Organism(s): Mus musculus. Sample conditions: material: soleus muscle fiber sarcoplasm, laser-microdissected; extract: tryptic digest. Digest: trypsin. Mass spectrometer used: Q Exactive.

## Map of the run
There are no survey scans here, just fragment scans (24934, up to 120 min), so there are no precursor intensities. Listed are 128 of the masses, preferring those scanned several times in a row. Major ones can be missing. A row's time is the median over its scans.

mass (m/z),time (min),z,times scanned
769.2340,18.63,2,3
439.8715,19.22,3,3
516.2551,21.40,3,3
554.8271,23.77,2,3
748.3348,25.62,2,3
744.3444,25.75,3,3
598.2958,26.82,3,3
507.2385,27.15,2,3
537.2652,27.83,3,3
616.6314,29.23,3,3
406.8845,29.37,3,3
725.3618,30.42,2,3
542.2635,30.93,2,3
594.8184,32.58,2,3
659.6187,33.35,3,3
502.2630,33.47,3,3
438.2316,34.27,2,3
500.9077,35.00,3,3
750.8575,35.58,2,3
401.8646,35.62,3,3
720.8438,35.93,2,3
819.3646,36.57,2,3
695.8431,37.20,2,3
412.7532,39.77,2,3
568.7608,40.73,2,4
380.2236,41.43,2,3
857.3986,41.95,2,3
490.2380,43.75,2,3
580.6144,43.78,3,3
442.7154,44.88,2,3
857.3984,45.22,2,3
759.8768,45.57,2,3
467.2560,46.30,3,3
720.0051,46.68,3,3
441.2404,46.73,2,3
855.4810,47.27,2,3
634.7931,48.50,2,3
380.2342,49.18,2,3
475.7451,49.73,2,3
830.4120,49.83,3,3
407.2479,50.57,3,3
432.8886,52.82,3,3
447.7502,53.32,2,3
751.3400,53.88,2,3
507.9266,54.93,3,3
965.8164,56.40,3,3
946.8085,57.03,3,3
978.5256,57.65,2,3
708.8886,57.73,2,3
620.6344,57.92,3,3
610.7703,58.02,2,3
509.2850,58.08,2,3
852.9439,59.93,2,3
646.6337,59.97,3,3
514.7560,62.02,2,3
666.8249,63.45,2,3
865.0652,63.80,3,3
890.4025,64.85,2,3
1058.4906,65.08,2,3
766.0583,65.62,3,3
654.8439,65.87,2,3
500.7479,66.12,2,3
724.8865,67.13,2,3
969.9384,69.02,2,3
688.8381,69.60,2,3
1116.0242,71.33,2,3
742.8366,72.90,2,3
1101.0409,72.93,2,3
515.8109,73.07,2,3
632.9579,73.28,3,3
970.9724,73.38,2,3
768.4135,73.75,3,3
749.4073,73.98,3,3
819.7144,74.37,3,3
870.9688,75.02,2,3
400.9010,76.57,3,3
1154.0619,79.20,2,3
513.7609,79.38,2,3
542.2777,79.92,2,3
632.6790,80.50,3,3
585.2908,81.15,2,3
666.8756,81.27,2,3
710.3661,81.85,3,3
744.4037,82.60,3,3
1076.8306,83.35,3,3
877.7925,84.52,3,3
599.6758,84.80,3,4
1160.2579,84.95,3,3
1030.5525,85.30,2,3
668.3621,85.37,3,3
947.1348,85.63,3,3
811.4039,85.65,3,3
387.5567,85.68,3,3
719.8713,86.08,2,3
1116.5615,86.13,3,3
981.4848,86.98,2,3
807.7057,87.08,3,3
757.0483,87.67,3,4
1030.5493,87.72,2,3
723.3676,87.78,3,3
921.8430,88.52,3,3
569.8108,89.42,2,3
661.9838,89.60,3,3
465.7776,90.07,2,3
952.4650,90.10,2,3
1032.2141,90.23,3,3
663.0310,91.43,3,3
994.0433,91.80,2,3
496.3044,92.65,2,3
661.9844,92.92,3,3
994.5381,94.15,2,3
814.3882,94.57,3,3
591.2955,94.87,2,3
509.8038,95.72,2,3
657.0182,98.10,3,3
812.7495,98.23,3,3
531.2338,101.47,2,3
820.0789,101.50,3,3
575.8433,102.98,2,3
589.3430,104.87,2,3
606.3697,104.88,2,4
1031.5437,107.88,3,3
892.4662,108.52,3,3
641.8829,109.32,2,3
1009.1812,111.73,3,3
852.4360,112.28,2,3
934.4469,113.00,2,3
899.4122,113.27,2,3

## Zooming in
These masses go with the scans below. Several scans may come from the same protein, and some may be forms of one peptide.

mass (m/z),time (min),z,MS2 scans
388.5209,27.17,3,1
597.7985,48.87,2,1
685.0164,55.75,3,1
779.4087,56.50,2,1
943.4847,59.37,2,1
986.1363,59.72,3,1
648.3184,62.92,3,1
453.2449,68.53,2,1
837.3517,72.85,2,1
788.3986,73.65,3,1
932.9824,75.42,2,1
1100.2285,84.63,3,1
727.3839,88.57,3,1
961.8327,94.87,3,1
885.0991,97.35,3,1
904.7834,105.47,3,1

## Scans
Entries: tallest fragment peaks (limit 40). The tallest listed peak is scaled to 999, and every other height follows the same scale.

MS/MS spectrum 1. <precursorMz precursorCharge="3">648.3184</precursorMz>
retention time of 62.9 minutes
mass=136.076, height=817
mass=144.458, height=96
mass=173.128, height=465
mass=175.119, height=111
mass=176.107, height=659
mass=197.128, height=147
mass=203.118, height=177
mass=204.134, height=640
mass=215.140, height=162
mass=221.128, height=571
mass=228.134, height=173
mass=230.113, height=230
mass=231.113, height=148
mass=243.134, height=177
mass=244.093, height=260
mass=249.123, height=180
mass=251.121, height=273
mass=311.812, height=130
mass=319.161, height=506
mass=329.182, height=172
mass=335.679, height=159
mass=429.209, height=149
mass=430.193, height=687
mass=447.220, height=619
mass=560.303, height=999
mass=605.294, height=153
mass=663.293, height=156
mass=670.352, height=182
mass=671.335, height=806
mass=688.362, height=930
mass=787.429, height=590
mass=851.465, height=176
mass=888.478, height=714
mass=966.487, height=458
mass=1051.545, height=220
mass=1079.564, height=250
Peaks accounted for:
m/z 204.134: y2 +GK
m/z 319.161: y3 +D
m/z 447.220: y4 +Q
m/z 560.303: y5 +I
m/z 688.362: y6 +Q
m/z 787.429: y7 +V
m/z 888.478: y8 +T
m/z 1051.545: y9 +Y
m/z 249.123: b2 +FT
m/z 605.294: b5 +IEN
m/z 429.209: y4-H2O
m/z 430.193: y4-NH3
m/z 670.352: y6-H2O
m/z 671.335: y6-NH3
m/z 335.679: y6-H2O++
m/z 231.113: b2-H2O
m/z 221.128: a2
m/z 197.128: int. TI-H2O
m/z 215.140: int. TI
m/z 228.134: int. VQ
m/z 243.134: int. IE
m/z 244.093: int. EN
m/z 329.182: int. TVQ
m/z 136.076: Y immonium
Candidate: FTIENEGTYTVQIQDGK
Confidence: 0.99
Close rivals: none
Protein: Myomesin 2 (Myom2, Q14BI5)

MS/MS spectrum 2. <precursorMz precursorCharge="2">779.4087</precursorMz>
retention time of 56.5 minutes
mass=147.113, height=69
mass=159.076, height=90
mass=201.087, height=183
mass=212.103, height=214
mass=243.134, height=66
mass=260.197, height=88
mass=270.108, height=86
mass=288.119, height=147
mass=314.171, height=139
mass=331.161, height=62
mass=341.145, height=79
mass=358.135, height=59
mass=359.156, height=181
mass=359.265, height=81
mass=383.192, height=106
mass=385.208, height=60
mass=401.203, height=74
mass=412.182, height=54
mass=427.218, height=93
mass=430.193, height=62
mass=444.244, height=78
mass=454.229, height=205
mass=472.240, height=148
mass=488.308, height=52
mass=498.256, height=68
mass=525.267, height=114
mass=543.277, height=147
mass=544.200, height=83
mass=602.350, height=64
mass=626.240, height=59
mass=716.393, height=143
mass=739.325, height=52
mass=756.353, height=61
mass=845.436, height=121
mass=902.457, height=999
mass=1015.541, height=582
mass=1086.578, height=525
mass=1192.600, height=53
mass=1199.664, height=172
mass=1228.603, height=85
Peaks accounted for:
m/z 147.113: y1 +K
m/z 260.197: y2 +L
m/z 359.265: y3 +V
m/z 488.308: y4 +E
m/z 602.350: y5 +N
m/z 716.393: y6 +N
m/z 845.436: y7 +E
m/z 902.457: y8 +G
m/z 1015.541: y9 +L
m/z 1086.578: y10 +A
m/z 1199.664: y11 +L
m/z 159.076: b2 +AS
m/z 359.156: b4 +AE
m/z 472.240: b5 +L
m/z 543.277: b6 +A
m/z 212.103: b3-H2O
m/z 341.145: b4-H2O
m/z 454.229: b5-H2O
m/z 525.267: b6-H2O
m/z 331.161: a4
m/z 444.244: a5
m/z 201.087: int. AE
m/z 243.134: int. EL
m/z 270.108: int. SAE-H2O
m/z 288.119: int. SAE
m/z 314.171: int. AEL
m/z 358.135: int. ENN
m/z 385.208: int. AELA
m/z 401.203: int. SAEL
Candidate: ASAELALGENNEVLK
Confidence: 0.99
Close rivals: none
Protein: Aspartate aminotransferase, mitochondrial (Got2, P05202)

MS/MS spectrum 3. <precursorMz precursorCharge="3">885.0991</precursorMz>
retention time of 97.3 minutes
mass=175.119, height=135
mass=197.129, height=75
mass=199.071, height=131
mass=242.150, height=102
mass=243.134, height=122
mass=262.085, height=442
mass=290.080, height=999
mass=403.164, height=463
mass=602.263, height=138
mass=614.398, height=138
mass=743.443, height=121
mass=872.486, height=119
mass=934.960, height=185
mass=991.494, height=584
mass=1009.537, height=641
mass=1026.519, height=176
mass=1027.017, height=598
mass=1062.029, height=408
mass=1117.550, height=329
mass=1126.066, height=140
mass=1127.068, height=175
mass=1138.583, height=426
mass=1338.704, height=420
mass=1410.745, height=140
Peaks accounted for: nothing assigned
Candidate: unknown

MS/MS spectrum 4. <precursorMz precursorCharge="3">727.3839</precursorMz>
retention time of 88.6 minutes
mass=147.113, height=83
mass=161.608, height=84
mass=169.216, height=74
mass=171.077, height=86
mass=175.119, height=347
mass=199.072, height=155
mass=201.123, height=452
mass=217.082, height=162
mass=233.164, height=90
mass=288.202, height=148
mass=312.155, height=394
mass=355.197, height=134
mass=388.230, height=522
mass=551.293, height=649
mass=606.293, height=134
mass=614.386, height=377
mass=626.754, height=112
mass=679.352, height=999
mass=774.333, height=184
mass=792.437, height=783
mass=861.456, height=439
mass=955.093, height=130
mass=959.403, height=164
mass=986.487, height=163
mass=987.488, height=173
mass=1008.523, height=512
Peaks accounted for: nothing assigned
Candidate: unknown

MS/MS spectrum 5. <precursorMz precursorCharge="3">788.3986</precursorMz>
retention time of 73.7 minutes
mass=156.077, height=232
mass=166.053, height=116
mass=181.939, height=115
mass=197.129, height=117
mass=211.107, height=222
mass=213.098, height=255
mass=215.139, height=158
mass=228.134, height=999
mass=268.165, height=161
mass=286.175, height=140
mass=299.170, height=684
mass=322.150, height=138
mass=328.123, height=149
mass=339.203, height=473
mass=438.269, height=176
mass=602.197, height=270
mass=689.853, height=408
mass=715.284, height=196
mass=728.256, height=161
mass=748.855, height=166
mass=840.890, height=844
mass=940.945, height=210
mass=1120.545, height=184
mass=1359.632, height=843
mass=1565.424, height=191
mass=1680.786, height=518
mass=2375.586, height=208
Peaks accounted for:
m/z 156.077: y1 +H
m/z 213.098: y2 +G
m/z 328.123: y3 +D
m/z 602.197: y5 +NC[Carbamidomethyl]
m/z 715.284: y6 +L
m/z 1359.632: y12
m/z 748.855: y13++ +H
m/z 1680.786: y15 +PS
m/z 840.890: y15++
m/z 940.945: y17++ +TV
m/z 228.134: b2 +VQ
m/z 299.170: b3 +A
m/z 211.107: b2-NH3
m/z 197.129: int. VP
m/z 215.139: int. LT
m/z 268.165: int. ALT-H2O
m/z 286.175: int. ALT
m/z 322.150: int. PSH
Candidate: VQAALTVPSHPYGITLLNC[Carbamidomethyl]DGH
Confidence: 0.99
Close rivals: none
Protein: Myomesin 2 (Myom2, Q14BI5)

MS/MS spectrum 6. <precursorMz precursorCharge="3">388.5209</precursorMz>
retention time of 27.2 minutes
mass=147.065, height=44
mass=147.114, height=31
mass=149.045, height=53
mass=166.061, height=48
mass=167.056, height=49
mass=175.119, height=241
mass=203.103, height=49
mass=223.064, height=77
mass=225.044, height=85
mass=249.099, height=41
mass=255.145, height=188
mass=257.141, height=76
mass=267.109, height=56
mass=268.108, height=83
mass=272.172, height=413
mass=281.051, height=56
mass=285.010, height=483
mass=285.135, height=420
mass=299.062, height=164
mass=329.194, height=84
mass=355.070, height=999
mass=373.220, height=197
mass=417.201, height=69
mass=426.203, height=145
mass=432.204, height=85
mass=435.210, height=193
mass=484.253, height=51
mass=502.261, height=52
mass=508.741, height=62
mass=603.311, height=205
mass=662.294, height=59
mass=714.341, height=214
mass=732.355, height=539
Peaks accounted for:
m/z 175.119: y1 +R
m/z 272.172: y2 +P
m/z 373.220: y3 +T
m/z 502.261: y4 +E
m/z 603.311: y5 +T
m/z 732.355: y6 +E
m/z 435.210: y7++ +H
m/z 508.741: y8++ +F
m/z 432.204: b3 +FFH
m/z 662.294: b5 +ET
m/z 255.145: y2-NH3
m/z 484.253: y4-H2O
m/z 714.341: y6-H2O
m/z 426.203: y7-H2O++
m/z 249.099: int. HE-H2O
m/z 257.141: int. FH-CO
m/z 267.109: int. HE
m/z 285.135: int. FH
Candidate: FFHETETPR
Confidence: 0.99
Close rivals: none
Protein: NADH dehydrogenase [ubiquinone] 1 alpha subcomplex subunit 6 (Ndufa6, Q9CQZ5)

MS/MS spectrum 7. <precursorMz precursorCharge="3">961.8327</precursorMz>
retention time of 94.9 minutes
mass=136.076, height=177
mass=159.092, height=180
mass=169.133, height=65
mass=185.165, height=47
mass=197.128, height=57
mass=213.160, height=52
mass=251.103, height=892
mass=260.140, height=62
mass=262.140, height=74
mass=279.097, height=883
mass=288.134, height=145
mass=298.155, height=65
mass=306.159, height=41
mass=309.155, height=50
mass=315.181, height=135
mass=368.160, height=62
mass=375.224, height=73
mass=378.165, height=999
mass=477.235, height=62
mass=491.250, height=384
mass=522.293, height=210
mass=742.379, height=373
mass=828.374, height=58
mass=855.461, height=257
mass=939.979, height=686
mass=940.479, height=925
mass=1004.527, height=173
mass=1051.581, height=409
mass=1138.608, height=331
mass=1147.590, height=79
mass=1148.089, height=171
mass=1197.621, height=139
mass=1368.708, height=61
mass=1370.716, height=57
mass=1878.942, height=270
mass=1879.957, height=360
Peaks accounted for:
m/z 262.140: y2 +DK
m/z 375.224: y3 +I
m/z 522.293: y4 +F
m/z 742.379: y6 +GY
m/z 855.461: y7 +I
m/z 1051.581: y9 +PV
m/z 1138.608: y10 +S
m/z 1368.708: y12 +TE
m/z 1878.942: y17
m/z 939.979: y17++
m/z 1147.590: y20++ +TWK
m/z 279.097: b2 +DY
m/z 378.165: b3 +V
m/z 491.250: b4 +I
m/z 251.103: a2
m/z 169.133: int. PV-CO
m/z 185.165: int. VI-CO
m/z 197.128: int. PV
m/z 213.160: int. VI
m/z 260.140: int. TW-CO
m/z 288.134: int. TW
m/z 309.155: int. PPN
m/z 315.181: int. WK
m/z 368.160: int. GYF
m/z 136.076: Y immonium
m/z 159.092: W immonium
m/z 940.479: y17++ M+1
m/z 1148.089: y20++ M+1
m/z 1879.957: y17 M+1
Candidate: DYVIVTWKPPNTTTESPVIGYFIDK
Confidence: 0.99
Close rivals: none
Protein: Myomesin 2 (Myom2, Q14BI5)

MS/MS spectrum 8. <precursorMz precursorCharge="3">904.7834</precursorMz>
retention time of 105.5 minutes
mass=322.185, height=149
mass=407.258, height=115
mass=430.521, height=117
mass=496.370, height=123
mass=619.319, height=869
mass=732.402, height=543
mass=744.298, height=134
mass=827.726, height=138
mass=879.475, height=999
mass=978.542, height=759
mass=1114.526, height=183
Peaks accounted for:
m/z 322.185: y2 +FR
m/z 619.319: y5 +PAE
m/z 732.402: y6 +I
m/z 879.475: y7 +F
m/z 978.542: y8 +V
m/z 744.298: b7
m/z 1114.526: b10 +KEI
Candidate: AADEDELKEIAFDSSLVFIPAEFR
Confidence: 0.90
Close rivals: none
Protein: Collagen alpha-3(VI) chain (Col6a3, E9PWQ3)

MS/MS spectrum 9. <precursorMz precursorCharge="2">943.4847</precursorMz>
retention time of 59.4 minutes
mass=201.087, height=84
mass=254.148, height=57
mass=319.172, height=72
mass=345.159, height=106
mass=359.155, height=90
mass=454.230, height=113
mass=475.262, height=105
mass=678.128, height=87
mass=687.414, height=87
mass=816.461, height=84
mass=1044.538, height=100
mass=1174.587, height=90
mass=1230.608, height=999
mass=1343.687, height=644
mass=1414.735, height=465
Against scan 2, the neutral mass is about 328.15 Da heavier. The peaks in common include that scan's b4. Moved by the same mass: that scan's y1 to 475.262 (y4 here), y3 to 687.414 (y6 here), y4 to 816.461 (y7 here), y6 to 1044.538 (y9 here), y8 to 1230.608 (y11 here).
Peaks accounted for:
m/z 319.172: y3 +SGR
m/z 475.262: y4 +K[Formyl]
m/z 687.414: y6 +VL
m/z 816.461: y7 +E
m/z 1044.538: y9 +NN
m/z 1230.608: y11 +GE
m/z 1343.687: y12 +L
m/z 1414.735: y13 +A
m/z 359.155: b4
m/z 454.230: b5-H2O
m/z 201.087: int. AE
Candidate: ASAELALGENNEVLK[Formyl]SGR
Confidence: 0.90
Close rivals: none
Protein: Aspartate aminotransferase, mitochondrial (Got2, P05202)

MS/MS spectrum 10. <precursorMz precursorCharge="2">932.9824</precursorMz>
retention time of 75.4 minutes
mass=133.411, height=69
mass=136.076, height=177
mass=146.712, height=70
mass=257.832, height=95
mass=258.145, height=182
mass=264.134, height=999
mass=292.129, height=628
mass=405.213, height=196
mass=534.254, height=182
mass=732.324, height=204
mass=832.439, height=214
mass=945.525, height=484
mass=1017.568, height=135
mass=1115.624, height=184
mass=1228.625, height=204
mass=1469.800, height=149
Peaks accounted for:
m/z 832.439: y7
m/z 945.525: y8 +I
m/z 1115.624: y10 +VA
m/z 292.129: b2 +[Carbamidomethyl]-AY
m/z 405.213: b3 +L
m/z 534.254: b4 +E
m/z 258.145: y2-NH3
m/z 732.324: b6-H2O
m/z 264.134: a2
m/z 136.076: Y immonium
Candidate: [Carbamidomethyl]-AYLESEVAISEELVQK
Confidence: 0.40
Close rivals: none
Protein: Reticulon-4 (Rtn4, Q99P72), if the peptide is right

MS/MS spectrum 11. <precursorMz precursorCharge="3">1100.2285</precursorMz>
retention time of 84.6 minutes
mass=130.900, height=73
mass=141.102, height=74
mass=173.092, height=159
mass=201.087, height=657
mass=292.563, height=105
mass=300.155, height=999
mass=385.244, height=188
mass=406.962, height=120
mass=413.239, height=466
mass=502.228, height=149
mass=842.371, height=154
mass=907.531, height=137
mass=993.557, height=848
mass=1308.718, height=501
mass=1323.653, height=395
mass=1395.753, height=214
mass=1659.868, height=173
Peaks accounted for:
m/z 993.557: y9
m/z 1308.718: y12 +PAF
m/z 1395.753: y13 +S
m/z 1659.868: y15 +TY
m/z 201.087: b2 +AE
m/z 300.155: b3 +V
m/z 413.239: b4 +L
m/z 173.092: a2
m/z 385.244: a4
Candidate: AEVLIQNNADGTYHITYSPAFPGTYTITIK
Confidence: 0.60
Close rivals: none
Protein: Filamin-C (Flnc, Q8VHX6), if the peptide is right

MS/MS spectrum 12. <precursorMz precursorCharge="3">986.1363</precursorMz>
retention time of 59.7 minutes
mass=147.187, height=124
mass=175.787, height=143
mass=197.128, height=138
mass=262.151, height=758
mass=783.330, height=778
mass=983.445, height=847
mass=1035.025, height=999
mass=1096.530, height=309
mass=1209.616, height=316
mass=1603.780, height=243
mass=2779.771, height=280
Peaks accounted for:
m/z 262.151: y2 +SR
m/z 783.330: y7
m/z 983.445: y9 +TV
m/z 1096.530: y10 +I
m/z 1209.616: y11 +L
m/z 1035.025: y18++
m/z 197.128: b2-H2O
Candidate: LTEDEEGNPQLQQHQLITVTMSSDSR
Confidence: 0.60
Close rivals: none
Protein: Pyruvate dehydrogenase protein X component, mitochondrial (Pdhx, Q8BKZ9), if the peptide is right

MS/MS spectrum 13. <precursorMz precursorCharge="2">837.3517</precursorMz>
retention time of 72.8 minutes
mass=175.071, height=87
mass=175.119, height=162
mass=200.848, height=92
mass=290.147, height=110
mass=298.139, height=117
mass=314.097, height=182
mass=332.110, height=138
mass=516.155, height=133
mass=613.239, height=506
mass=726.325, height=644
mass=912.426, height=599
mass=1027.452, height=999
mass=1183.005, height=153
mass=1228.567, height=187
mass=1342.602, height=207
Peaks accounted for:
m/z 175.119: y1 +R
m/z 290.147: y2 +D
m/z 613.239: y4 +C[Carbamidomethyl]Y
m/z 726.325: y5 +L
m/z 912.426: y7 +SV
m/z 1027.452: y8 +D
m/z 1342.602: y11 +DSL
m/z 332.110: b3 +DSE
m/z 314.097: b3-H2O
m/z 516.155: b5-H2O
m/z 175.071: a2
Candidate: DSEDSLDSVLC[Carbamidomethyl]YDR
Confidence: 0.99
Close rivals: none
Protein: Kelch-like protein 40 (Klhl40, Q9D783)

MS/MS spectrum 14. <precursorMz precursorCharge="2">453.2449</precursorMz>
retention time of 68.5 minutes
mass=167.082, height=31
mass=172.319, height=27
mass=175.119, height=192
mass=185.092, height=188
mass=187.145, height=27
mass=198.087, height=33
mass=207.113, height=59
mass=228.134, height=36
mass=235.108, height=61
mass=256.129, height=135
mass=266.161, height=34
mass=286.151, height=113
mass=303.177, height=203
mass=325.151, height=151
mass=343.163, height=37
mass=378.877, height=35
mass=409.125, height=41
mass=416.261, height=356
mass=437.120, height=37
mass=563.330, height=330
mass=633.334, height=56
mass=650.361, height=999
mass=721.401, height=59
Peaks accounted for:
m/z 175.119: y1 +R
m/z 303.177: y2 +Q
m/z 416.261: y3 +L
m/z 563.330: y4 +F
m/z 650.361: y5 +S
m/z 721.401: y6 +A
m/z 185.092: b2 +[Formyl]-VG
m/z 256.129: b3 +A
m/z 343.163: b4 +S
m/z 286.151: y2-NH3
m/z 633.334: y5-NH3
m/z 167.082: b2-H2O
m/z 325.151: b4-H2O
m/z 228.134: a3
m/z 207.113: int. SF-CO
m/z 235.108: int. SF
Candidate: [Formyl]-VGASFLQR
Confidence: 0.90
Close rivals: none
Protein: Aspartate aminotransferase, mitochondrial (Got2, P05202)

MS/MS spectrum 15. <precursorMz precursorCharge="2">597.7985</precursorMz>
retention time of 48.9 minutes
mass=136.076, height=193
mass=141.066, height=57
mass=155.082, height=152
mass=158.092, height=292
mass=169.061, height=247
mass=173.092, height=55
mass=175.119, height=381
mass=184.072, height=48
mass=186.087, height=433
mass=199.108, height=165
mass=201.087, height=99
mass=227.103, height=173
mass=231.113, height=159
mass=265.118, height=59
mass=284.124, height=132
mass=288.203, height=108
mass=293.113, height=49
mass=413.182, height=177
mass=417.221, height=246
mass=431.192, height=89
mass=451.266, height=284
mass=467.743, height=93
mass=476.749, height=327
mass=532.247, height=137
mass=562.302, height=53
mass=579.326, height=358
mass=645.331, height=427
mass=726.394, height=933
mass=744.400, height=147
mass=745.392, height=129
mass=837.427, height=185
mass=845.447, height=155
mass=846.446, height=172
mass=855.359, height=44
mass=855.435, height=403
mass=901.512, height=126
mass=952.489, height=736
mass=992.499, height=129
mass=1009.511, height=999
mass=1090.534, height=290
Peaks accounted for:
m/z 175.119: y1 +R
m/z 288.203: y2 +I
m/z 451.266: y3 +Y
m/z 579.326: y4 +Q
m/z 726.394: y5 +F
m/z 855.435: y6 +E
m/z 952.489: y7 +P
m/z 476.749: y7++
m/z 1009.511: y8 +G
m/z 186.087: b2 +NA
m/z 562.302: y4-NH3
m/z 837.427: y6-H2O
m/z 467.743: y7-H2O++
m/z 169.061: b2-NH3
m/z 158.092: a2
m/z 155.082: int. GP
m/z 199.108: int. PE-CO
m/z 227.103: int. PE
m/z 284.124: int. GPE
m/z 431.192: int. GPEF
m/z 136.076: Y immonium
Candidate: NAGPEFQYIR
Confidence: 0.99
Close rivals: none
Protein: Collagen alpha-3(VI) chain (Col6a3, E9PWQ3)

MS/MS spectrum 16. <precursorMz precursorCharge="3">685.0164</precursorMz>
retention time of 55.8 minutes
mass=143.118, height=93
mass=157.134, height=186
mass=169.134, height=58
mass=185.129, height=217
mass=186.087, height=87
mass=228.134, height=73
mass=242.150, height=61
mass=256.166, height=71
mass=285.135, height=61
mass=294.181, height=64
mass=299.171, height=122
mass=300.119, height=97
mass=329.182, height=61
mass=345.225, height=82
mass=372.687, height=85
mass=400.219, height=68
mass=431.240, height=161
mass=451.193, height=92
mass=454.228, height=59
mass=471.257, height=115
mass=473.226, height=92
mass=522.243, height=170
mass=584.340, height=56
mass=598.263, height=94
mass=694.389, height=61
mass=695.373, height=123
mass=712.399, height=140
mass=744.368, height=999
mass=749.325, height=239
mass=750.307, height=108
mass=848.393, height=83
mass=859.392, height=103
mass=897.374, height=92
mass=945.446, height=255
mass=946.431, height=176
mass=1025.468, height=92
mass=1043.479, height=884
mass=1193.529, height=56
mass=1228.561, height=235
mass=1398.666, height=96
Peaks accounted for:
m/z 294.181: y2 +FK
m/z 431.240: y3 +H
m/z 744.368: y6 +PSE
m/z 372.687: y6++
m/z 859.392: y7 +D
m/z 946.431: y8 +S
m/z 1043.479: y9 +P
m/z 522.243: y9++
m/z 1228.561: y11 +GQ
m/z 1398.666: y13 +GI
m/z 185.129: b2 +IA
m/z 256.166: b3 +A
m/z 471.257: b5 +TN
m/z 584.340: b6 +L
m/z 712.399: b8 +AG
m/z 1025.468: y9-H2O
m/z 454.228: b5-NH3
m/z 694.389: b8-H2O
m/z 695.373: b8-NH3
m/z 157.134: a2
m/z 228.134: int. NL
m/z 242.150: int. LAG
m/z 285.135: int. HF
m/z 300.119: int. PSD
m/z 329.182: int. TNL
m/z 400.219: int. ATNL
m/z 451.193: int. PSEH
m/z 598.263: int. PSEHF
Candidate: IAATNLAGIGQPSDPSEHFK
Confidence: 0.99
Close rivals: none
Protein: Myomesin 2 (Myom2, Q14BI5)
Probable co-eluting peptide: NALVSHLDGTTPVC[Carbamidomethyl]EDIGR/3 at m/z 685.34, with b2 186.087, b3 299.171, y3 345.225, y6 749.325, y7 848.393, y8 945.446

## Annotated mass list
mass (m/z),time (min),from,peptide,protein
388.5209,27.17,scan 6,FFHETETPR,Ndufa6
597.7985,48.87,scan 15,NAGPEFQYIR,Col6a3
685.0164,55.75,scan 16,IAATNLAGIGQPSDPSEHFK,Myom2
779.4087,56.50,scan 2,ASAELALGENNEVLK,Got2
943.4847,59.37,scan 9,ASAELALGENNEVLK[Formyl]SGR,Got2
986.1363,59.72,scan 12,LTEDEEGNPQLQQHQLITVTMSSDSR (uncertain),"Pdhx, if the peptide is right"
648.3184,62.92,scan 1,FTIENEGTYTVQIQDGK,Myom2
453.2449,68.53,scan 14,[Formyl]-VGASFLQR,Got2
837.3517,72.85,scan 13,DSEDSLDSVLC[Carbamidomethyl]YDR,Klhl40
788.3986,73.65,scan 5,VQAALTVPSHPYGITLLNC[Carbamidomethyl]DGH,Myom2
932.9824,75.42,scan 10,[Carbamidomethyl]-AYLESEVAISEELVQK (only a guess),"Rtn4, if the peptide is right"
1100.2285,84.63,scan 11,AEVLIQNNADGTYHITYSPAFPGTYTITIK (uncertain),"Flnc, if the peptide is right"
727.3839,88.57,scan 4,no label,-
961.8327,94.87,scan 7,DYVIVTWKPPNTTTESPVIGYFIDK,Myom2
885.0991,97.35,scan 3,no label,-
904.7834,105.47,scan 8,AADEDELKEIAFDSSLVFIPAEFR,Col6a3

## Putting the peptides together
- Scans 1, 5, 7 and 16: 4 peptides of Myomesin 2 (Myom2, Q14BI5). These scans cover residues 397-421, 704-725, 785-804 and 1080-1096 of its 1463 residues.
- Scans 2, 9 and 14: 3 peptides of Aspartate aminotransferase, mitochondrial (Got2, P05202). These scans cover residues 108-125 and 140-147 of its 430 residues.
- Scans 8 and 15: 2 peptides of Collagen alpha-3(VI) chain (Col6a3, E9PWQ3). These scans cover residues 585-608 and 1240-1249 of its 3284 residues.